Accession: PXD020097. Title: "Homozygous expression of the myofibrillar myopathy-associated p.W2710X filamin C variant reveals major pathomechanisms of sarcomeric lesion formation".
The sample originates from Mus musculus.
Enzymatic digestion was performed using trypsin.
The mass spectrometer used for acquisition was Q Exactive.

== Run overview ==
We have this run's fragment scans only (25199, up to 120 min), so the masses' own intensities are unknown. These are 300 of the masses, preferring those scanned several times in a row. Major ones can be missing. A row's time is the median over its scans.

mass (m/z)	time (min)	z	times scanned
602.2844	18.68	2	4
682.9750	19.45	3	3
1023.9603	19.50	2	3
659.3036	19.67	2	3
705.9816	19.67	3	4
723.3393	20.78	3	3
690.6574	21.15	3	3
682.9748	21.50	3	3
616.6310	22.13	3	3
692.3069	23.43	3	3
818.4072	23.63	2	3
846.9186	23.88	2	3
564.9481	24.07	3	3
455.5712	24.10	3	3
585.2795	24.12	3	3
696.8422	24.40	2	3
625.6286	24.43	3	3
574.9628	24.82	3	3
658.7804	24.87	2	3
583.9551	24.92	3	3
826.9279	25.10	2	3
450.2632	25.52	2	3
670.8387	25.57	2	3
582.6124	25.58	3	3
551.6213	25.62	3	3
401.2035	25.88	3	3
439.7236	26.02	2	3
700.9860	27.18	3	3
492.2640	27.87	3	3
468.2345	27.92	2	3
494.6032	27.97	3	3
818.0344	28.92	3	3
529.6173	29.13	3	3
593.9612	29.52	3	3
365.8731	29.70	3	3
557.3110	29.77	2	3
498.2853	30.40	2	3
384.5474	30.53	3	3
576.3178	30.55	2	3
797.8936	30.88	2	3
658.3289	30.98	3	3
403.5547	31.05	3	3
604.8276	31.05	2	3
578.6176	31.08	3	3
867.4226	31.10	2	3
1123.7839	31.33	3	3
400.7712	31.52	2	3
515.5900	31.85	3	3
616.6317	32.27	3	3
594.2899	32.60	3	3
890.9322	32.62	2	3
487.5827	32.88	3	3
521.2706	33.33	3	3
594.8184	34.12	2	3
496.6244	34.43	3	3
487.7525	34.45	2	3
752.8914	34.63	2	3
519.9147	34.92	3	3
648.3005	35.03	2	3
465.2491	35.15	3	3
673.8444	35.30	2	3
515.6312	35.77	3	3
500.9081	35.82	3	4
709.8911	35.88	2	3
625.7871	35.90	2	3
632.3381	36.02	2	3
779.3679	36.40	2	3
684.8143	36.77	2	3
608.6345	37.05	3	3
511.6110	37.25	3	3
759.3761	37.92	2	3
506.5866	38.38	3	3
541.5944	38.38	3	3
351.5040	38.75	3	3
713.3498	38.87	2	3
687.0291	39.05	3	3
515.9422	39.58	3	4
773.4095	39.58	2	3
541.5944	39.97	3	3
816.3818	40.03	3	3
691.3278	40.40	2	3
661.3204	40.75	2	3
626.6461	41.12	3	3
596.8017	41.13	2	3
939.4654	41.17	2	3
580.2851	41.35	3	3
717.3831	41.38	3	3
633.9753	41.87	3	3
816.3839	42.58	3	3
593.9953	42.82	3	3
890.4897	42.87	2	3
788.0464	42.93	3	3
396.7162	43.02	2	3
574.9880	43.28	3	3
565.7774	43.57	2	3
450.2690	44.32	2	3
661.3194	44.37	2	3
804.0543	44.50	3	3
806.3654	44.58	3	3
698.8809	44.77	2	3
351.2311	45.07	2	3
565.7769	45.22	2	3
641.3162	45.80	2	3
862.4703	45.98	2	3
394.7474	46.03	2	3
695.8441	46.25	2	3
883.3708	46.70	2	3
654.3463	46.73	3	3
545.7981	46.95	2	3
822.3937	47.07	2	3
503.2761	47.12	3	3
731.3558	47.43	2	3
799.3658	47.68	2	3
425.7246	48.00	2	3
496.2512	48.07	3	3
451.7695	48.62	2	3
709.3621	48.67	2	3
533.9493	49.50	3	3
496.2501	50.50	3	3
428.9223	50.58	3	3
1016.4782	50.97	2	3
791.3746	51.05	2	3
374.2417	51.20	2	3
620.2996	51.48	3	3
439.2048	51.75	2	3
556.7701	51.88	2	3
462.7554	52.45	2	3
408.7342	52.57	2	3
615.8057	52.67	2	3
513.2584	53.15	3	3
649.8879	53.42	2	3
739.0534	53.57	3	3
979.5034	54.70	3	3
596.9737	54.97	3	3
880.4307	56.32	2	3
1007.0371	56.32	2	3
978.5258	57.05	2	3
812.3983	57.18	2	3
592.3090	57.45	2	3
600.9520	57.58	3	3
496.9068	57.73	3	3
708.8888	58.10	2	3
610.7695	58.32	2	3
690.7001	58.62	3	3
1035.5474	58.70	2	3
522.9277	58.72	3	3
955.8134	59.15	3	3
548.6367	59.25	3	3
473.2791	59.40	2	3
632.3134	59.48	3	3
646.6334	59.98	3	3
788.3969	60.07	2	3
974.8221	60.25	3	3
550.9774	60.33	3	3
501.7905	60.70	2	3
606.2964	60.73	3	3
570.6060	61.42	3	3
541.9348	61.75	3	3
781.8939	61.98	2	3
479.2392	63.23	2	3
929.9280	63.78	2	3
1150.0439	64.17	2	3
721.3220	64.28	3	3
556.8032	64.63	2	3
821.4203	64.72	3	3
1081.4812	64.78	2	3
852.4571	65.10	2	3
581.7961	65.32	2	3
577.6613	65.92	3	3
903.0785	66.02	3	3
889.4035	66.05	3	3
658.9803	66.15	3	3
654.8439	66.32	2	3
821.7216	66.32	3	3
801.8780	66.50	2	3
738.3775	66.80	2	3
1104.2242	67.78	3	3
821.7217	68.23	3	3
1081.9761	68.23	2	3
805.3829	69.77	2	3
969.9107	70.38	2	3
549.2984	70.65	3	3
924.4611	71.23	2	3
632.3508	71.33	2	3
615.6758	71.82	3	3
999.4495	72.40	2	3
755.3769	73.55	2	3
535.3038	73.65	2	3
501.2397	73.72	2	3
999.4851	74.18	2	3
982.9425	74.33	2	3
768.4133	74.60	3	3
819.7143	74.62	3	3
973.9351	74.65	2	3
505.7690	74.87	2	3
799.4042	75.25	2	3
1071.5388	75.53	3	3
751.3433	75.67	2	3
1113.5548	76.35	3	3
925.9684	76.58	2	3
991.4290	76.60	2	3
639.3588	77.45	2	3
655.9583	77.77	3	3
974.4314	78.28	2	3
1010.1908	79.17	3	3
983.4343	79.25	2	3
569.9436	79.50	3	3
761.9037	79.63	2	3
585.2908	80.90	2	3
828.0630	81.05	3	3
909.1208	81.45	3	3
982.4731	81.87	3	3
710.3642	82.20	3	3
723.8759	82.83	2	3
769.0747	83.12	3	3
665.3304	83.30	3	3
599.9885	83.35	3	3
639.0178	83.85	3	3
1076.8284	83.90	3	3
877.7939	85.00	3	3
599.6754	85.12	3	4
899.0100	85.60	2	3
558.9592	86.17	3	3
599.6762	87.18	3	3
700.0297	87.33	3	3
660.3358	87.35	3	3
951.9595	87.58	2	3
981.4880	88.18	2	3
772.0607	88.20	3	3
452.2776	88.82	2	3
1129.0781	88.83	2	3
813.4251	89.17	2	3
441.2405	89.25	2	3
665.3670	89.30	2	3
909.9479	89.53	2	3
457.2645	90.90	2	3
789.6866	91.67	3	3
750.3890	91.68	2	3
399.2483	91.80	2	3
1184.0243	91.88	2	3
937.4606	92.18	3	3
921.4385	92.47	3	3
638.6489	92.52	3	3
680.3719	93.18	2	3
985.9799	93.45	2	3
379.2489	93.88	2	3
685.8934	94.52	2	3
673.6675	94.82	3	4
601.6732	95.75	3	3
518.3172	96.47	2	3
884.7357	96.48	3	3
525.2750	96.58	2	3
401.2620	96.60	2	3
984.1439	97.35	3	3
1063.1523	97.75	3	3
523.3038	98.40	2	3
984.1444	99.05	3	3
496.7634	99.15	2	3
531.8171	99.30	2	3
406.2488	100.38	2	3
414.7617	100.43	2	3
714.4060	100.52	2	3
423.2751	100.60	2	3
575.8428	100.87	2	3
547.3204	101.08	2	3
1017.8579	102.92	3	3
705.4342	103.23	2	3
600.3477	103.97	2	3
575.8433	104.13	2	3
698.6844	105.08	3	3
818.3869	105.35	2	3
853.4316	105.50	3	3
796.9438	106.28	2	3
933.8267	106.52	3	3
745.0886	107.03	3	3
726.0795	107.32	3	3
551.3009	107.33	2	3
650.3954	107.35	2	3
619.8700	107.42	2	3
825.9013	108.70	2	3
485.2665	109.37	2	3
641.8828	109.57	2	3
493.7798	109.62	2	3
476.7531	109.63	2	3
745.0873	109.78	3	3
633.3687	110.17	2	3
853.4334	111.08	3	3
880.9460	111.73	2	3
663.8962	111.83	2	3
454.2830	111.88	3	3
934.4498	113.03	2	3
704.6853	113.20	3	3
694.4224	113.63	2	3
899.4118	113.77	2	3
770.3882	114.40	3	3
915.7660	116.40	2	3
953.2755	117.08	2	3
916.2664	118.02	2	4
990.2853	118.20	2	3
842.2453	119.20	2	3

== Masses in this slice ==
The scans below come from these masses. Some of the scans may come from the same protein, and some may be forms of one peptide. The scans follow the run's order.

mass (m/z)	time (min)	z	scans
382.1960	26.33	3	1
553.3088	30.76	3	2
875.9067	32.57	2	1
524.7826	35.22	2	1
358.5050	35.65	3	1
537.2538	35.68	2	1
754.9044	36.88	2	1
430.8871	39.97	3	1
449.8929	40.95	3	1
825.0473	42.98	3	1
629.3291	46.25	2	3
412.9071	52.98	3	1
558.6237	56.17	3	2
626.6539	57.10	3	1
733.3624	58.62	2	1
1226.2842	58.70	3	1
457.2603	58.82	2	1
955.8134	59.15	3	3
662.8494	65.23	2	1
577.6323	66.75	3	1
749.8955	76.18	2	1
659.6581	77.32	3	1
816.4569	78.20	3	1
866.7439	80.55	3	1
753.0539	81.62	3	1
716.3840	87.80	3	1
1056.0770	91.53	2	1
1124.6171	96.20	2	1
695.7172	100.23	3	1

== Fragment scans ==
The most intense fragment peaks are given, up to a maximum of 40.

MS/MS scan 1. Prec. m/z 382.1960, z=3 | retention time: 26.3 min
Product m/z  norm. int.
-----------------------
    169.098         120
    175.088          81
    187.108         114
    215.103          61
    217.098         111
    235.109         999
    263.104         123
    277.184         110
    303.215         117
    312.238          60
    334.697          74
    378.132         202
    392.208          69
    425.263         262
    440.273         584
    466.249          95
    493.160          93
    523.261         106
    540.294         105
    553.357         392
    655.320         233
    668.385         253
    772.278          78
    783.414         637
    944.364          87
Candidates:
* VDFDDIHRK (very high)
Peak labels:
187.108  a(2)
215.103  b(2)
235.109  internal-DF-CO
263.104  internal-DF
277.184  y(4)++
303.215  y(2)
334.697  y(5)++
378.132  internal-DFD
392.208  y(6)++
440.273  y(3)
493.160  internal-DFDD
523.261  y(8)++
553.357  y(4)
668.385  y(5)
783.414  y(6)

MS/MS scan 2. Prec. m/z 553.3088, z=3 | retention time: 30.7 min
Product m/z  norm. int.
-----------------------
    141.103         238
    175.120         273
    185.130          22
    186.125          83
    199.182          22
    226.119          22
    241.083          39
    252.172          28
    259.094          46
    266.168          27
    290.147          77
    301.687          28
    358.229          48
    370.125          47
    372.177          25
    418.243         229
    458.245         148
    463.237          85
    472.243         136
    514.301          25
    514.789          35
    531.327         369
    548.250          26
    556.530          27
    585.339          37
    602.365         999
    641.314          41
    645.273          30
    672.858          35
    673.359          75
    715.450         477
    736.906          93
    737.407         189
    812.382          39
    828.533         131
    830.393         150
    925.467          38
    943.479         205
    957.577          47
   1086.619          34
Candidates:
* KGC(+57.02)LWANLLARIDK (low)
* KGC(+57.02)LWALNLARIDK (very low)
Peak labels (top candidate):
185.130  internal-LA
186.125  b(2)
266.168  y(4)++
301.687  y(5)++
358.229  y(6)++
463.237  b(8)-H2O++
472.243  b(8)++
514.301  y(4)-NH3
531.327  y(4)
585.339  y(5)-NH3
602.365  y(5)
715.450  y(6)
736.906  y(12)++
828.533  y(7)
925.467  b(8)-H2O
943.479  b(8)

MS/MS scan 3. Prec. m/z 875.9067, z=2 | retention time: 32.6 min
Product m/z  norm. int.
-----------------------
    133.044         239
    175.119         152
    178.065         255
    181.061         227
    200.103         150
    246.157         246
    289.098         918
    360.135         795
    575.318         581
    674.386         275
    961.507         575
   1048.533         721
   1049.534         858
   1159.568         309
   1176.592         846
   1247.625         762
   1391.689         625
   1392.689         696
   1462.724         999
Candidates:
* C(+57.02)QAGSAQSSAEVTVEAR (very high)
Peak labels:
133.044  a(1)
175.119  y(1)
200.103  internal-QA
246.157  y(2)
289.098  b(2)
360.135  b(3)
575.318  y(5)
674.386  y(6)
961.507  y(9)
1048.533  y(10)
1049.534  y(10) isotope
1159.568  y(11)-NH3
1176.592  y(11)
1247.625  y(12)
1391.689  y(14)
1392.689  y(14) isotope
1462.724  y(15)

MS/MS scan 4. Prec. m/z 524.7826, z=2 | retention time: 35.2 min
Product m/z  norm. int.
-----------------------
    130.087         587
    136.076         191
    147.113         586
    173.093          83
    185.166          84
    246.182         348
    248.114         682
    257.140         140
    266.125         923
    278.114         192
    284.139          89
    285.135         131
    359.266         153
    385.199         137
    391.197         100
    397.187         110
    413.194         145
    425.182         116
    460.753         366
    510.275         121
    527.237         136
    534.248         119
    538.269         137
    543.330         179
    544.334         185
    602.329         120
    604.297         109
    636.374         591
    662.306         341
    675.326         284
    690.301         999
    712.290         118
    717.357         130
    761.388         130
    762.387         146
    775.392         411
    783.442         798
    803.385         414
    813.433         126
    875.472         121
Candidates:
* GAHFGGYLVK (very high)
Peak labels:
130.087  y(1)-NH3
136.076  imm Y
147.113  y(1)
246.182  y(2)
248.114  b(3)-H2O
257.140  internal-HF-CO
266.125  b(3)
278.114  internal-GGY
285.135  internal-HF
359.266  y(3)
385.199  a(4)
391.197  internal-GGYL
413.194  b(4)
425.182  internal-FGGY
460.753  y(8)++
527.237  b(6)
636.374  y(6)
662.306  a(7)
690.301  b(7)
775.392  a(8)
783.442  y(7)
803.385  b(8)

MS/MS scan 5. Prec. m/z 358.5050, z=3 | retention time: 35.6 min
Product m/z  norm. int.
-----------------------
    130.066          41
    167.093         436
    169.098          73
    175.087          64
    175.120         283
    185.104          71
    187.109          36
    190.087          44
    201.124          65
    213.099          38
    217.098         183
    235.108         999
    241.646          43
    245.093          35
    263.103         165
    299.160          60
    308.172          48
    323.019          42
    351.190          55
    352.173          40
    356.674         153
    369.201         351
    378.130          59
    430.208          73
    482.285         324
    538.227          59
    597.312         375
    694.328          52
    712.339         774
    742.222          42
Relative to scan 1, the neutral mass is about 71.07 Da lighter. Moved by the same mass, divided by the ion's charge: that scan's y(3) to 369.201 (y(2) here), y(4) to 482.285 (y(3) here), y(4)++ to 241.646 (y(3)++ here), y(5) to 597.312 (y(4) here), y(5)++ to 299.160 (y(4)++ here).
Candidates:
* VDFDDIH(+57.02)R (high)
Peak labels:
175.120  y(1)
185.104  y(2)++
187.109  a(2)
235.108  internal-DF-CO
241.646  y(3)++
263.103  internal-DF
299.160  y(4)++
308.172  internal-IH(+57.02)
351.190  y(2)-H2O
352.173  y(2)-NH3
356.674  y(5)++
369.201  y(2)
378.130  internal-DFD
430.208  y(6)++
482.285  y(3)
538.227  internal-DDIH(+57.02)
597.312  y(4)
694.328  y(5)-H2O
712.339  y(5)

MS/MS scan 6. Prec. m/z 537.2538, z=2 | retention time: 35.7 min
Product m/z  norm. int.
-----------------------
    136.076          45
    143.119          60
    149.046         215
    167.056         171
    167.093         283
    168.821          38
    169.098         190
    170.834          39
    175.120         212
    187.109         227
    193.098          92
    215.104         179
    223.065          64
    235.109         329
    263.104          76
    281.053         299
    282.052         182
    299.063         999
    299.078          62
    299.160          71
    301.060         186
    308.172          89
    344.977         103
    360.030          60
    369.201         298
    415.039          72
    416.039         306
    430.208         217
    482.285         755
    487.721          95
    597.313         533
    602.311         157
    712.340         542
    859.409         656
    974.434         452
The same neutral mass as scan 5, in a different charge state and at about the same time. The peaks in common include scan 5's y(1), y(2), y(3), y(4), y(4)++, y(5) and y(6)++.
Candidates:
* VDFDDIH(+57.02)R (high)
Peak labels:
175.120  y(1)
187.109  a(2)
215.104  b(2)
235.109  internal-DF-CO
263.104  internal-DF
299.160  y(4)++
308.172  internal-IH(+57.02)
369.201  y(2)
430.208  y(6)++
482.285  y(3)
487.721  y(7)++
597.313  y(4)
712.340  y(5)
859.409  y(6)
974.434  y(7)

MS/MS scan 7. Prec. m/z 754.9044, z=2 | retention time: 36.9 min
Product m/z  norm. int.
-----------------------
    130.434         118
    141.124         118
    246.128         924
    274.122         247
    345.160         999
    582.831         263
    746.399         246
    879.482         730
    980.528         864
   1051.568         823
Candidates:
* C(+57.02)LALATHDNPLKR (high)
Peak labels:
246.128  a(2)
274.122  b(2)
345.160  b(3)
582.831  y(10)++
746.399  prec-NH3++
879.482  y(7)
980.528  y(8)
1051.568  y(9)

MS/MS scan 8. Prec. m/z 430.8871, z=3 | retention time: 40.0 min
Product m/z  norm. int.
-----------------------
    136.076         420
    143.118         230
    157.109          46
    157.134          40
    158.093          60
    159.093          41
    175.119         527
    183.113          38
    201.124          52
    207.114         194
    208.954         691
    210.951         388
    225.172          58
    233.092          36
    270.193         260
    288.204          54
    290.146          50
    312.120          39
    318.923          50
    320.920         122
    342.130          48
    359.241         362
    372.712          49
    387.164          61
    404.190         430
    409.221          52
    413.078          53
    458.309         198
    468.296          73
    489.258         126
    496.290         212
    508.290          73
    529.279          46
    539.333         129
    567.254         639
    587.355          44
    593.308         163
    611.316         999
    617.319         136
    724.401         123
Candidates:
* RLPEDLYNDR (very high)
Peak labels:
136.076  imm Y
157.109  y(1)-H2O
158.093  y(1)-NH3
175.119  y(1)
270.193  b(2)
290.146  y(2)
342.130  internal-PED
387.164  y(3)-NH3
404.190  y(3)
468.296  a(4)
496.290  b(4)
567.254  y(4)
593.308  b(5)-H2O
611.316  b(5)
724.401  b(6)

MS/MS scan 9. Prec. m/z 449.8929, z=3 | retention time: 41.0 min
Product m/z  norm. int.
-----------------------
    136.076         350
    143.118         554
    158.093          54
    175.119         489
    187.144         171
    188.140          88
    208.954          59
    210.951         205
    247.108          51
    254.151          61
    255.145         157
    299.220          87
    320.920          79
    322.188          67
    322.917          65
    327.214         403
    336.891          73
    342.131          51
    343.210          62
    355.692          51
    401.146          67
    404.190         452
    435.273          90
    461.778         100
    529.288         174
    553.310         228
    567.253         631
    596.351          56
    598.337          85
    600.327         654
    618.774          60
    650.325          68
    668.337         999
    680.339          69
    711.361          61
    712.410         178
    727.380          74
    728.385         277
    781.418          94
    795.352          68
Relative to scan 8, this peptide measures about 57.02 Da heavier. Recurring here: scan 8's y(1), y(3) and y(4). Shifted by that mass: that scan's b(2) to 327.214, b(4) to 553.310, b(5) to 668.337, b(6) to 781.418.
Candidates:
* (+57.02)-RLPEDLYNDR (moderate)
Peak labels:
136.076  imm Y
158.093  y(1)-NH3
175.119  y(1)
299.220  a(2)
327.214  b(2)
342.131  internal-PED
404.190  y(3)
553.310  b(4)
567.253  y(4)
650.325  b(5)-H2O
668.337  b(5)
680.339  y(5)
781.418  b(6)

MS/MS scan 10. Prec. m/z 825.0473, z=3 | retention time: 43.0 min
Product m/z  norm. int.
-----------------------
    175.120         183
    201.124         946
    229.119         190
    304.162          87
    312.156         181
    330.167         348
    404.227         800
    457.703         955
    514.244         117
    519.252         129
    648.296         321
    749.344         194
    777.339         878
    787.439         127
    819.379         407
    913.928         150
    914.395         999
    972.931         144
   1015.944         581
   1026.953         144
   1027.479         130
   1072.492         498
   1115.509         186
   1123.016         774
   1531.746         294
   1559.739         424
Candidates:
* DLTLSTRPEEGC(+57.02)SLHEEDTQR (very high)
Peak labels:
175.120  y(1)
201.124  a(2)
229.119  b(2)
312.156  b(3)-H2O
330.167  b(3)
404.227  y(3)
457.703  y(7)++
514.244  y(8)++
519.252  y(4)
648.296  y(5)
777.339  y(6)
787.439  b(7)
819.379  prec-NH3+++
914.395  y(7)
1015.944  y(17)++
1026.953  b(18)-NH3++
1027.479  y(8)
1072.492  y(18)++
1123.016  y(19)++
1531.746  a(14)
1559.739  b(14)

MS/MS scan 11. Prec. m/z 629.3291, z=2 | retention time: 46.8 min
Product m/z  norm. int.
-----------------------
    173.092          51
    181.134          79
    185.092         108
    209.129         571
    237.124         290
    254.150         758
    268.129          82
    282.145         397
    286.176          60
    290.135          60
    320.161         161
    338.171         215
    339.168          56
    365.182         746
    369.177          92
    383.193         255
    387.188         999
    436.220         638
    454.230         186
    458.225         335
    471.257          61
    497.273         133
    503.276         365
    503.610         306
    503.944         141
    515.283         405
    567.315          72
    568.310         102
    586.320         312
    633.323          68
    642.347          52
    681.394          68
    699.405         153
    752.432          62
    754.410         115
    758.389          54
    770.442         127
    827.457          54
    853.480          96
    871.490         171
Candidates: unidentified

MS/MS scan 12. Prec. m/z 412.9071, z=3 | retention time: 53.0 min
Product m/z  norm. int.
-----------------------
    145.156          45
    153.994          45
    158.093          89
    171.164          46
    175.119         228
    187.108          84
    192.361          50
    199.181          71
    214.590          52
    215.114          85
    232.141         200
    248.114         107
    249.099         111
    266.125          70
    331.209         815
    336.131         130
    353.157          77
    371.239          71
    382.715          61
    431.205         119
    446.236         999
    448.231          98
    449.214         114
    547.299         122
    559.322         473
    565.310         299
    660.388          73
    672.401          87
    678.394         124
Candidates:
* QHSLVLLDVGR (very high)
Peak labels:
158.093  y(1)-NH3
175.119  y(1)
215.114  y(2)-NH3
232.141  y(2)
248.114  b(2)-H2O
249.099  b(2)-NH3
266.125  b(2)
331.209  y(3)
336.131  b(3)-NH3
353.157  b(3)
446.236  y(4)
448.231  b(4)-H2O
449.214  b(4)-NH3
547.299  b(5)-H2O
559.322  y(5)
565.310  b(5)
660.388  b(6)-H2O
672.401  y(6)
678.394  b(6)

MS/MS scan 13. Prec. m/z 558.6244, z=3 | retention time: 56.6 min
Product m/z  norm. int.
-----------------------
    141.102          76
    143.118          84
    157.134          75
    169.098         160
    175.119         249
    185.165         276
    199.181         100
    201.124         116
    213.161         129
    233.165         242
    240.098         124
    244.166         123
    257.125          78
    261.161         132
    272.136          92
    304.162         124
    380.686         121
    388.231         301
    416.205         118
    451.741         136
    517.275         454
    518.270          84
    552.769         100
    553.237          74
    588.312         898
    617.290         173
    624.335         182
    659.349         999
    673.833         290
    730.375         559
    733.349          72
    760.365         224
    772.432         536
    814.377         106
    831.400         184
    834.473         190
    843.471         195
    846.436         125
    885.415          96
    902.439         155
Candidates:
* FLEQQNAALAAEVNR (very high)
Peak labels:
175.119  y(1)
233.165  a(2)
257.125  internal-QQ
261.161  b(2)
272.136  y(2)-NH3
388.231  y(3)
517.275  y(4)
588.312  y(5)
659.349  y(6)
760.365  b(6)
772.432  y(7)
814.377  b(7)-NH3
831.400  b(7)
843.471  y(8)
885.415  b(8)-NH3
902.439  b(8)

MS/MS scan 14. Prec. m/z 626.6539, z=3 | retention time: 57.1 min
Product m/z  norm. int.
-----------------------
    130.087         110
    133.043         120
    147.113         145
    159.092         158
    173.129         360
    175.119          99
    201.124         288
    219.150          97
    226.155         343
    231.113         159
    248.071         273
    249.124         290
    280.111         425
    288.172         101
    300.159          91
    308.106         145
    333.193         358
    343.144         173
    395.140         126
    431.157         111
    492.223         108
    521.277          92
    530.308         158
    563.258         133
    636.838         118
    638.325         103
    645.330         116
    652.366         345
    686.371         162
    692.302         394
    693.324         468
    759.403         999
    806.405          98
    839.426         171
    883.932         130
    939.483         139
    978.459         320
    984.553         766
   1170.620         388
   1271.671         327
Candidates:
* LSC(+57.02)FVTGEPKPETVWK (high)
Peak labels:
130.087  y(1)-NH3
133.043  imm C(cam)
147.113  y(1)
159.092  imm W
173.129  a(2)
201.124  b(2)
226.155  internal-PK
248.071  internal-SC(+57.02)
280.111  internal-C(+57.02)F-CO
308.106  internal-C(+57.02)F
333.193  y(2)
343.144  b(3)-H2O
395.140  internal-SC(+57.02)F
645.330  y(5)-NH3
652.366  internal-PKPETV
759.403  y(6)
839.426  y(14)++
939.483  prec++
984.553  y(8)
1170.620  y(10)
1271.671  y(11)

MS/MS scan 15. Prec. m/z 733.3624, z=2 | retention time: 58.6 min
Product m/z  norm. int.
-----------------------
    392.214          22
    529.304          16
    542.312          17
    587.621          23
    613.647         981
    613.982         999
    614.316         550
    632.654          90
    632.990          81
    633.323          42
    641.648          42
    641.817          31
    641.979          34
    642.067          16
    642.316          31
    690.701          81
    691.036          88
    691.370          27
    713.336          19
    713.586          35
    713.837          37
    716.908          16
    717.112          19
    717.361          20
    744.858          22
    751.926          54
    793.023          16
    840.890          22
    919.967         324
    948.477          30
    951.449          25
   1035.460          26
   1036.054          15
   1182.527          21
Candidates:
* IGIFGQDEDVTSK(+57.02) (very low)
* IGIFGQDE(+57.02)DVTSK (very low)
* IGIFGQD(+57.02)EDVTSK (very low)
* IGIFGQDED(+57.02)VTSK (very low)
Peak labels (top candidate):
392.214  y(3)
1035.460  y(9)
1182.527  y(10)

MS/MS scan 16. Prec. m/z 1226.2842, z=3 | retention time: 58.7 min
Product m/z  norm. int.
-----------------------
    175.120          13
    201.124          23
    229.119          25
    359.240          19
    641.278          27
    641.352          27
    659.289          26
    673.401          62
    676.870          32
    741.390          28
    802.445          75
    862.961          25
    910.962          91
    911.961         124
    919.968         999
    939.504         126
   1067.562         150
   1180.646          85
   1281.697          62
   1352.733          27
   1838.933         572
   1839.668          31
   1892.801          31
Candidates:
* GFPGPEGPPGSPGLPGVPGSPGIKGSTGRPGPRGEQGER (low)
* LSPAAGYWVM(+15.99)GLWNRC(+57.02)EYFVLDPHRVALALR (very low)
Peak labels (top candidate):
175.120  y(1)
910.962  y(18)-H2O++
919.968  y(18)++
1838.933  b(21)

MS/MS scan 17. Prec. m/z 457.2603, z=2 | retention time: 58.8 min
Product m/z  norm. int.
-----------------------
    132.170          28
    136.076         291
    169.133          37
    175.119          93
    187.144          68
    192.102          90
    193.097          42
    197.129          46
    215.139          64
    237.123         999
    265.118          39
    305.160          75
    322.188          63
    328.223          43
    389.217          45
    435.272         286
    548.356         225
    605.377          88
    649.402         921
Candidates:
* TYTLIFR (very high)
Peak labels:
136.076  imm Y
175.119  y(1)
187.144  internal-TL-CO
197.129  internal-TL-H2O
215.139  internal-TL
237.123  a(2)
265.118  b(2)
305.160  y(2)-NH3
322.188  y(2)
328.223  internal-TLI
435.272  y(3)
548.356  y(4)
649.402  y(5)

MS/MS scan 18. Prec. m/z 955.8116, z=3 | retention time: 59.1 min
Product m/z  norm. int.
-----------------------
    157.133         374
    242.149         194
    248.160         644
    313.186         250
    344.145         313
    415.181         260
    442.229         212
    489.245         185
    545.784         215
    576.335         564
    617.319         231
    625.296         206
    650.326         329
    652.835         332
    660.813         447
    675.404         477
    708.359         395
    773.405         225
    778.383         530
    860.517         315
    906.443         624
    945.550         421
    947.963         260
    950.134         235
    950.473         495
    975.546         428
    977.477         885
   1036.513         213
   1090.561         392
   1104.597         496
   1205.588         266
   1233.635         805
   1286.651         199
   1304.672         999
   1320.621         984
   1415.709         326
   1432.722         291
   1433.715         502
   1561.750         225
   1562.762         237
Candidates: none found

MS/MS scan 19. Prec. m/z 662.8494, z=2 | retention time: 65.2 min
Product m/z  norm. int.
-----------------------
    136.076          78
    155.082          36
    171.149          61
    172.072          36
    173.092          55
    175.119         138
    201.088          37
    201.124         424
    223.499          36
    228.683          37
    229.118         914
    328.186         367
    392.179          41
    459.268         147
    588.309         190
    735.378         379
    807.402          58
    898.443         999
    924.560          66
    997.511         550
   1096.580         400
Candidates:
* VEVVYFENGLR (very high)
Peak labels:
136.076  imm Y
172.072  internal-NG
175.119  y(1)
201.124  a(2)
229.118  b(2)
328.186  b(3)
459.268  y(4)
588.309  y(5)
735.378  y(6)
898.443  y(7)
997.511  y(8)
1096.580  y(9)

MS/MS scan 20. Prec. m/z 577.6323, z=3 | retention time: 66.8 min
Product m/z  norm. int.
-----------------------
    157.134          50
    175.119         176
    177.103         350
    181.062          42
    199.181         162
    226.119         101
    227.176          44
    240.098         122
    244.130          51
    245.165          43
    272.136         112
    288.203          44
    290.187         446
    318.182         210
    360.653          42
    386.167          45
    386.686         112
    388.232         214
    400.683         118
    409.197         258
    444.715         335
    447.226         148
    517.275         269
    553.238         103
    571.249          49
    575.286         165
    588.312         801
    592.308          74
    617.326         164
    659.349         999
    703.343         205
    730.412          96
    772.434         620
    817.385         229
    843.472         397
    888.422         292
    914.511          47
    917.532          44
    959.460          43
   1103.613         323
Compared with scan 13, the neutral mass is about 57.02 Da heavier. The peaks in common include scan 13's y(1), y(3), y(4), y(5), y(6), y(7) and y(8). Shifted by that mass: scan 13's b(2) to 318.182, b(6) to 817.385, b(7) to 888.422, b(8) to 959.460.
Candidates:
* (+57.02)-FLEQQNAALAAEVNR (moderate)
Peak labels:
175.119  y(1)
177.103  a(1)
272.136  y(2)-NH3
290.187  a(2)
318.182  b(2)
386.167  internal-EQQ
388.232  y(3)
447.226  b(3)
517.275  y(4)
575.286  b(4)
588.312  y(5)
659.349  y(6)
703.343  b(5)
772.434  y(7)
817.385  b(6)
843.472  y(8)
888.422  b(7)
914.511  y(9)
959.460  b(8)

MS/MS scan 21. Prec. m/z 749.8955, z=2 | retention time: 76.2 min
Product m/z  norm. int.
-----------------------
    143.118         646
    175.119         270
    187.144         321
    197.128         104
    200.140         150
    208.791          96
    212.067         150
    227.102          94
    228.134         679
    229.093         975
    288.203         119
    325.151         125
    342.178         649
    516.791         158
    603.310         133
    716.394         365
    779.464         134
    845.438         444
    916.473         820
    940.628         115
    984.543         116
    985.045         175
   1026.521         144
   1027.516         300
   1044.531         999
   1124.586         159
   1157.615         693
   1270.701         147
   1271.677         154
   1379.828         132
Candidates: not identified

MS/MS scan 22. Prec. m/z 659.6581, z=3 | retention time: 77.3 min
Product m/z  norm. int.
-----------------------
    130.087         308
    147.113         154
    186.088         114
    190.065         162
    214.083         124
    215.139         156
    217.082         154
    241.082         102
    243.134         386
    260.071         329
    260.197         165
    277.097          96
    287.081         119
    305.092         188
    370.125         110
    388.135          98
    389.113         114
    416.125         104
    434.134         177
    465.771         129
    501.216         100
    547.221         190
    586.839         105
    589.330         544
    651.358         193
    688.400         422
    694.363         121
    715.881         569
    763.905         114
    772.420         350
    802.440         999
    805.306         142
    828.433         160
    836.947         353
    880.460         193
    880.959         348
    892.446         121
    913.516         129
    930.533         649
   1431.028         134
Candidates:
* (+57.02)-C(+57.02)SELEEELKNVTNNLK (high)
Peak labels:
130.087  y(1)-NH3
147.113  y(1)
190.065  a(1)
215.139  internal-EL-CO
217.082  internal-SE
243.134  internal-EL
260.197  y(2)
277.097  a(2)
287.081  b(2)-H2O
305.092  b(2)
370.125  internal-EEE-H2O
388.135  internal-EEE
416.125  b(3)-H2O
434.134  b(3)
465.771  y(8)++
501.216  internal-ELEE
547.221  b(4)
586.839  y(10)++
589.330  y(5)
651.358  y(11)++
688.400  y(6)
715.881  y(12)++
763.905  y(13)-NH3++
772.420  y(13)++
802.440  y(7)
805.306  b(6)
828.433  y(14)-NH3++
836.947  y(14)++
880.460  y(15)++
880.959  y(15)++ isotope
913.516  y(8)-NH3
930.533  y(8)

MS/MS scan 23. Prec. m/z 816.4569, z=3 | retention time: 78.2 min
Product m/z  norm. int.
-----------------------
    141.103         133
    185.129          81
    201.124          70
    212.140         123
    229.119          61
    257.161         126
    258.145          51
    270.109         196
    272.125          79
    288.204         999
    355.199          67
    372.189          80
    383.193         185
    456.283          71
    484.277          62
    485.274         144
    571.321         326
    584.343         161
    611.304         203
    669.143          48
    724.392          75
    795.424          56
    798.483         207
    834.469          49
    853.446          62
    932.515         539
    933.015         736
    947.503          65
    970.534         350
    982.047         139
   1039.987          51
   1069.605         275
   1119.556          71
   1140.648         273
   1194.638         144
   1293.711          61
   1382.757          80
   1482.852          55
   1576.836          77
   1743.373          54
Candidates:
* (+57.02)-AKDIVPGDIVEIAVGDKVPADIR (low)
* AK(+57.02)DIVPGDIVEIAVGDKVPADIR (very low)
Peak labels (top candidate):
185.129  internal-IA
201.124  internal-DI-CO
229.119  internal-DI
257.161  b(2)
270.109  internal-PGD
272.125  internal-VGD
288.204  y(2)
372.189  b(3)
383.193  internal-PGDI
456.283  internal-KDIV
485.274  b(4)
571.321  y(5)
584.343  b(5)
611.304  internal-PGDIVE
798.483  y(7)
853.446  b(8)
932.515  y(18)++
933.015  y(18)++ isotope
970.534  y(9)
982.047  y(19)++
1069.605  y(10)
1140.648  y(11)
1194.638  b(11)
1382.757  y(13)

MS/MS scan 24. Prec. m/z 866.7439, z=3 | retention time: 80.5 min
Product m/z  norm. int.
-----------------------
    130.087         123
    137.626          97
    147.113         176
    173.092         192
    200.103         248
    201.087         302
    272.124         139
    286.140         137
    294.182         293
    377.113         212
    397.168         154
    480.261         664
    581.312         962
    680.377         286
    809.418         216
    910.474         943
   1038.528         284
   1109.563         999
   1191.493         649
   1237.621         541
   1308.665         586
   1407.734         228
Candidates:
* AEAGNSATLSC(+57.02)EVAQAQTEVTWFK (very high)
Peak labels:
130.087  y(1)-NH3
147.113  y(1)
173.092  a(2)
200.103  internal-AQ
201.087  b(2)
272.124  b(3)
294.182  y(2)
377.113  internal-SC(+57.02)E
480.261  y(3)
581.312  y(4)
680.377  y(5)
809.418  y(6)
910.474  y(7)
1038.528  y(8)
1109.563  y(9)
1191.493  b(12)
1237.621  y(10)
1308.665  y(11)
1407.734  y(12)

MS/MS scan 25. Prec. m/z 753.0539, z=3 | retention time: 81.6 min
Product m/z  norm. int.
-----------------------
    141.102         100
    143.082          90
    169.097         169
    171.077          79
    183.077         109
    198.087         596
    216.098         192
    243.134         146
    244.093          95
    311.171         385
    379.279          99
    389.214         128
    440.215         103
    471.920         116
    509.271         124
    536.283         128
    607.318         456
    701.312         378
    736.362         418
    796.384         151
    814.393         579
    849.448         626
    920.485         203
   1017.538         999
Candidates: no peptide assigned

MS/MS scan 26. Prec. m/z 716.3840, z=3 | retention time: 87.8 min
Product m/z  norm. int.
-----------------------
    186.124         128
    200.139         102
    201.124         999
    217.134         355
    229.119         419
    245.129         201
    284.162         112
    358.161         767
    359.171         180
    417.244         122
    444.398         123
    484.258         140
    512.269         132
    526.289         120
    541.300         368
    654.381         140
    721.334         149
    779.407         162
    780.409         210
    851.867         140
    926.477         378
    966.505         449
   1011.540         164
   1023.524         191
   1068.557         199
Candidates: no reliable match

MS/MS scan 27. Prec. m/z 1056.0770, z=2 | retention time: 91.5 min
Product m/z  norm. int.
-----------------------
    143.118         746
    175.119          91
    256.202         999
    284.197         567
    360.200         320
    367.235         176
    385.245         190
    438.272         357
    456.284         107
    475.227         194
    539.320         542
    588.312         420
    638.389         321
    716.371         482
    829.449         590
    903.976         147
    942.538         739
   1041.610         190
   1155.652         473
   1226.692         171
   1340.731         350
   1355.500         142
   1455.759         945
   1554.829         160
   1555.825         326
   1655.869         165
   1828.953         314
Candidates:
* (+57.02)-ILTATVDNANVLLQIDNAR (moderate)
Peak labels:
143.118  a(1)
175.119  y(1)
256.202  a(2)
284.197  b(2)
360.200  y(3)
367.235  b(3)-H2O
385.245  b(3)
438.272  b(4)-H2O
456.284  b(4)
475.227  y(4)
539.320  b(5)-H2O
588.312  y(5)
638.389  b(6)-H2O
716.371  y(6)
829.449  y(7)
942.538  y(8)
1041.610  y(9)
1155.652  y(10)
1226.692  y(11)
1340.731  y(12)
1455.759  y(13)
1554.829  y(14)
1655.869  y(15)

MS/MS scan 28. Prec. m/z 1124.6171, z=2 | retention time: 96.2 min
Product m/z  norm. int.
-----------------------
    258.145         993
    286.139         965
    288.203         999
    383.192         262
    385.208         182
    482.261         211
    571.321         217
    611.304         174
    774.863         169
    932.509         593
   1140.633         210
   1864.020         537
Candidates:
* (+57.02)-DIVPGDIVEIAVGDKVPADIR (very low)
* D(+57.02)IVPGDIVEIAVGDKVPADIR (very low)
Peak labels (top candidate):
258.145  a(2)
286.139  b(2)
288.203  y(2)
383.192  internal-PGDI
385.208  b(3)
482.261  b(4)
571.321  y(5)
611.304  internal-PGDIVE
932.509  y(18)++
1140.633  y(11)
1864.020  y(18)

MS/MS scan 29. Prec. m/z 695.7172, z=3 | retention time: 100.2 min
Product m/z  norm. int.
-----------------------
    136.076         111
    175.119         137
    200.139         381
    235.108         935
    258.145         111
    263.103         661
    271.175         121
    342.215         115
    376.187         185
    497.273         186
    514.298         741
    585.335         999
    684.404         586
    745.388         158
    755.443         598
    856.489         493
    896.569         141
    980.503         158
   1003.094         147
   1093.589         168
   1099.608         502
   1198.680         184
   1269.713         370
Candidates:
* DFLAGGIAAAVSK(+27.99)TAVAPIER (high)
Peak labels:
175.119  y(1)
235.108  a(2)
258.145  internal-K(+27.99)T
263.103  b(2)
376.187  b(3)
497.273  y(4)-NH3
514.298  y(4)
585.335  y(5)
684.404  y(6)
745.388  b(8)
755.443  y(7)
856.489  y(8)
1099.608  y(10)
1198.680  y(11)
1269.713  y(12)

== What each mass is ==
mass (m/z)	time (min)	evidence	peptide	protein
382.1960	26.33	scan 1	VDFDDIHRK	Tnnt1 (or a close relative)
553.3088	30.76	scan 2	KGC(+57.02)LWANLLARIDK (only a guess)	-
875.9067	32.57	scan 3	C(+57.02)QAGSAQSSAEVTVEAR	Obscn
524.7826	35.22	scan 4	GAHFGGYLVK	Tnnt1
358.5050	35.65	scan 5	VDFDDIH(+57.02)R	Tnnt1 (or a close relative)
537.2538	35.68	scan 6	VDFDDIH(+57.02)R	Tnnt1 (or a close relative)
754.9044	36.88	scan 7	C(+57.02)LALATHDNPLKR	Atp2a2
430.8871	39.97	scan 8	RLPEDLYNDR	Uqcrb
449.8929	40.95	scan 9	(+57.02)-RLPEDLYNDR (uncertain)	Uqcrb, if the peptide is right
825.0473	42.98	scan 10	DLTLSTRPEEGC(+57.02)SLHEEDTQR	Tcap
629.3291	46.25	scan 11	unlabelled	-
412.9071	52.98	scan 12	QHSLVLLDVGR	Obscn
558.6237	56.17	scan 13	FLEQQNAALAAEVNR	Des
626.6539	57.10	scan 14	LSC(+57.02)FVTGEPKPETVWK	Obscn
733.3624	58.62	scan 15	IGIFGQDEDVTSK(+57.02) (only a guess)	Atp2a2, if the peptide is right
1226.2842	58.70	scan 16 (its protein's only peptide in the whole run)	GFPGPEGPPGSPGLPGVPGSPGIKGSTGRPGPRGEQGER (uncertain)	Col7a1, if the peptide is right (rests on one peptide)
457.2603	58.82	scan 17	TYTLIFR	Obscn
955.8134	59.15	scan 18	unlabelled	-
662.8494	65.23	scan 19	VEVVYFENGLR	Obscn
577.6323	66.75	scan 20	(+57.02)-FLEQQNAALAAEVNR (uncertain)	Des, if the peptide is right
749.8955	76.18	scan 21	unlabelled	-
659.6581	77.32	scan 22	(+57.02)-C(+57.02)SELEEELKNVTNNLK	Tpm3
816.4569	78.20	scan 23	(+57.02)-AKDIVPGDIVEIAVGDKVPADIR (uncertain)	Atp2a2, if the peptide is right
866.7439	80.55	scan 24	AEAGNSATLSC(+57.02)EVAQAQTEVTWFK	Obscn
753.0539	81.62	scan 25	unlabelled	-
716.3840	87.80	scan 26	unlabelled	-
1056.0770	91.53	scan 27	(+57.02)-ILTATVDNANVLLQIDNAR (uncertain)	KRT14 of Homo sapiens (or a close relative), a contaminant, if the peptide is right
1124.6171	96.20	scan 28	(+57.02)-DIVPGDIVEIAVGDKVPADIR (only a guess)	Atp2a2, if the peptide is right
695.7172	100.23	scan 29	DFLAGGIAAAVSK(+27.99)TAVAPIER	Slc25a4

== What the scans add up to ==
- Scans 1, 4, 5 and 6: 3 peptides of Troponin T, slow skeletal muscle (Tnnt1, O88346). These scans cover residues 61-69 and 158-167 of its 262 residues. 2 of the peptides could also come from a close relative.
- Scans 3, 12, 14, 17, 19 and 24: 6 peptides of Obscurin (Obscn, A2AAJ9). These scans cover residues 255-270, 1243-1266, 2686-2692, 2972-2988, 5332-5342 and 6380-6390 of its 8886 residues.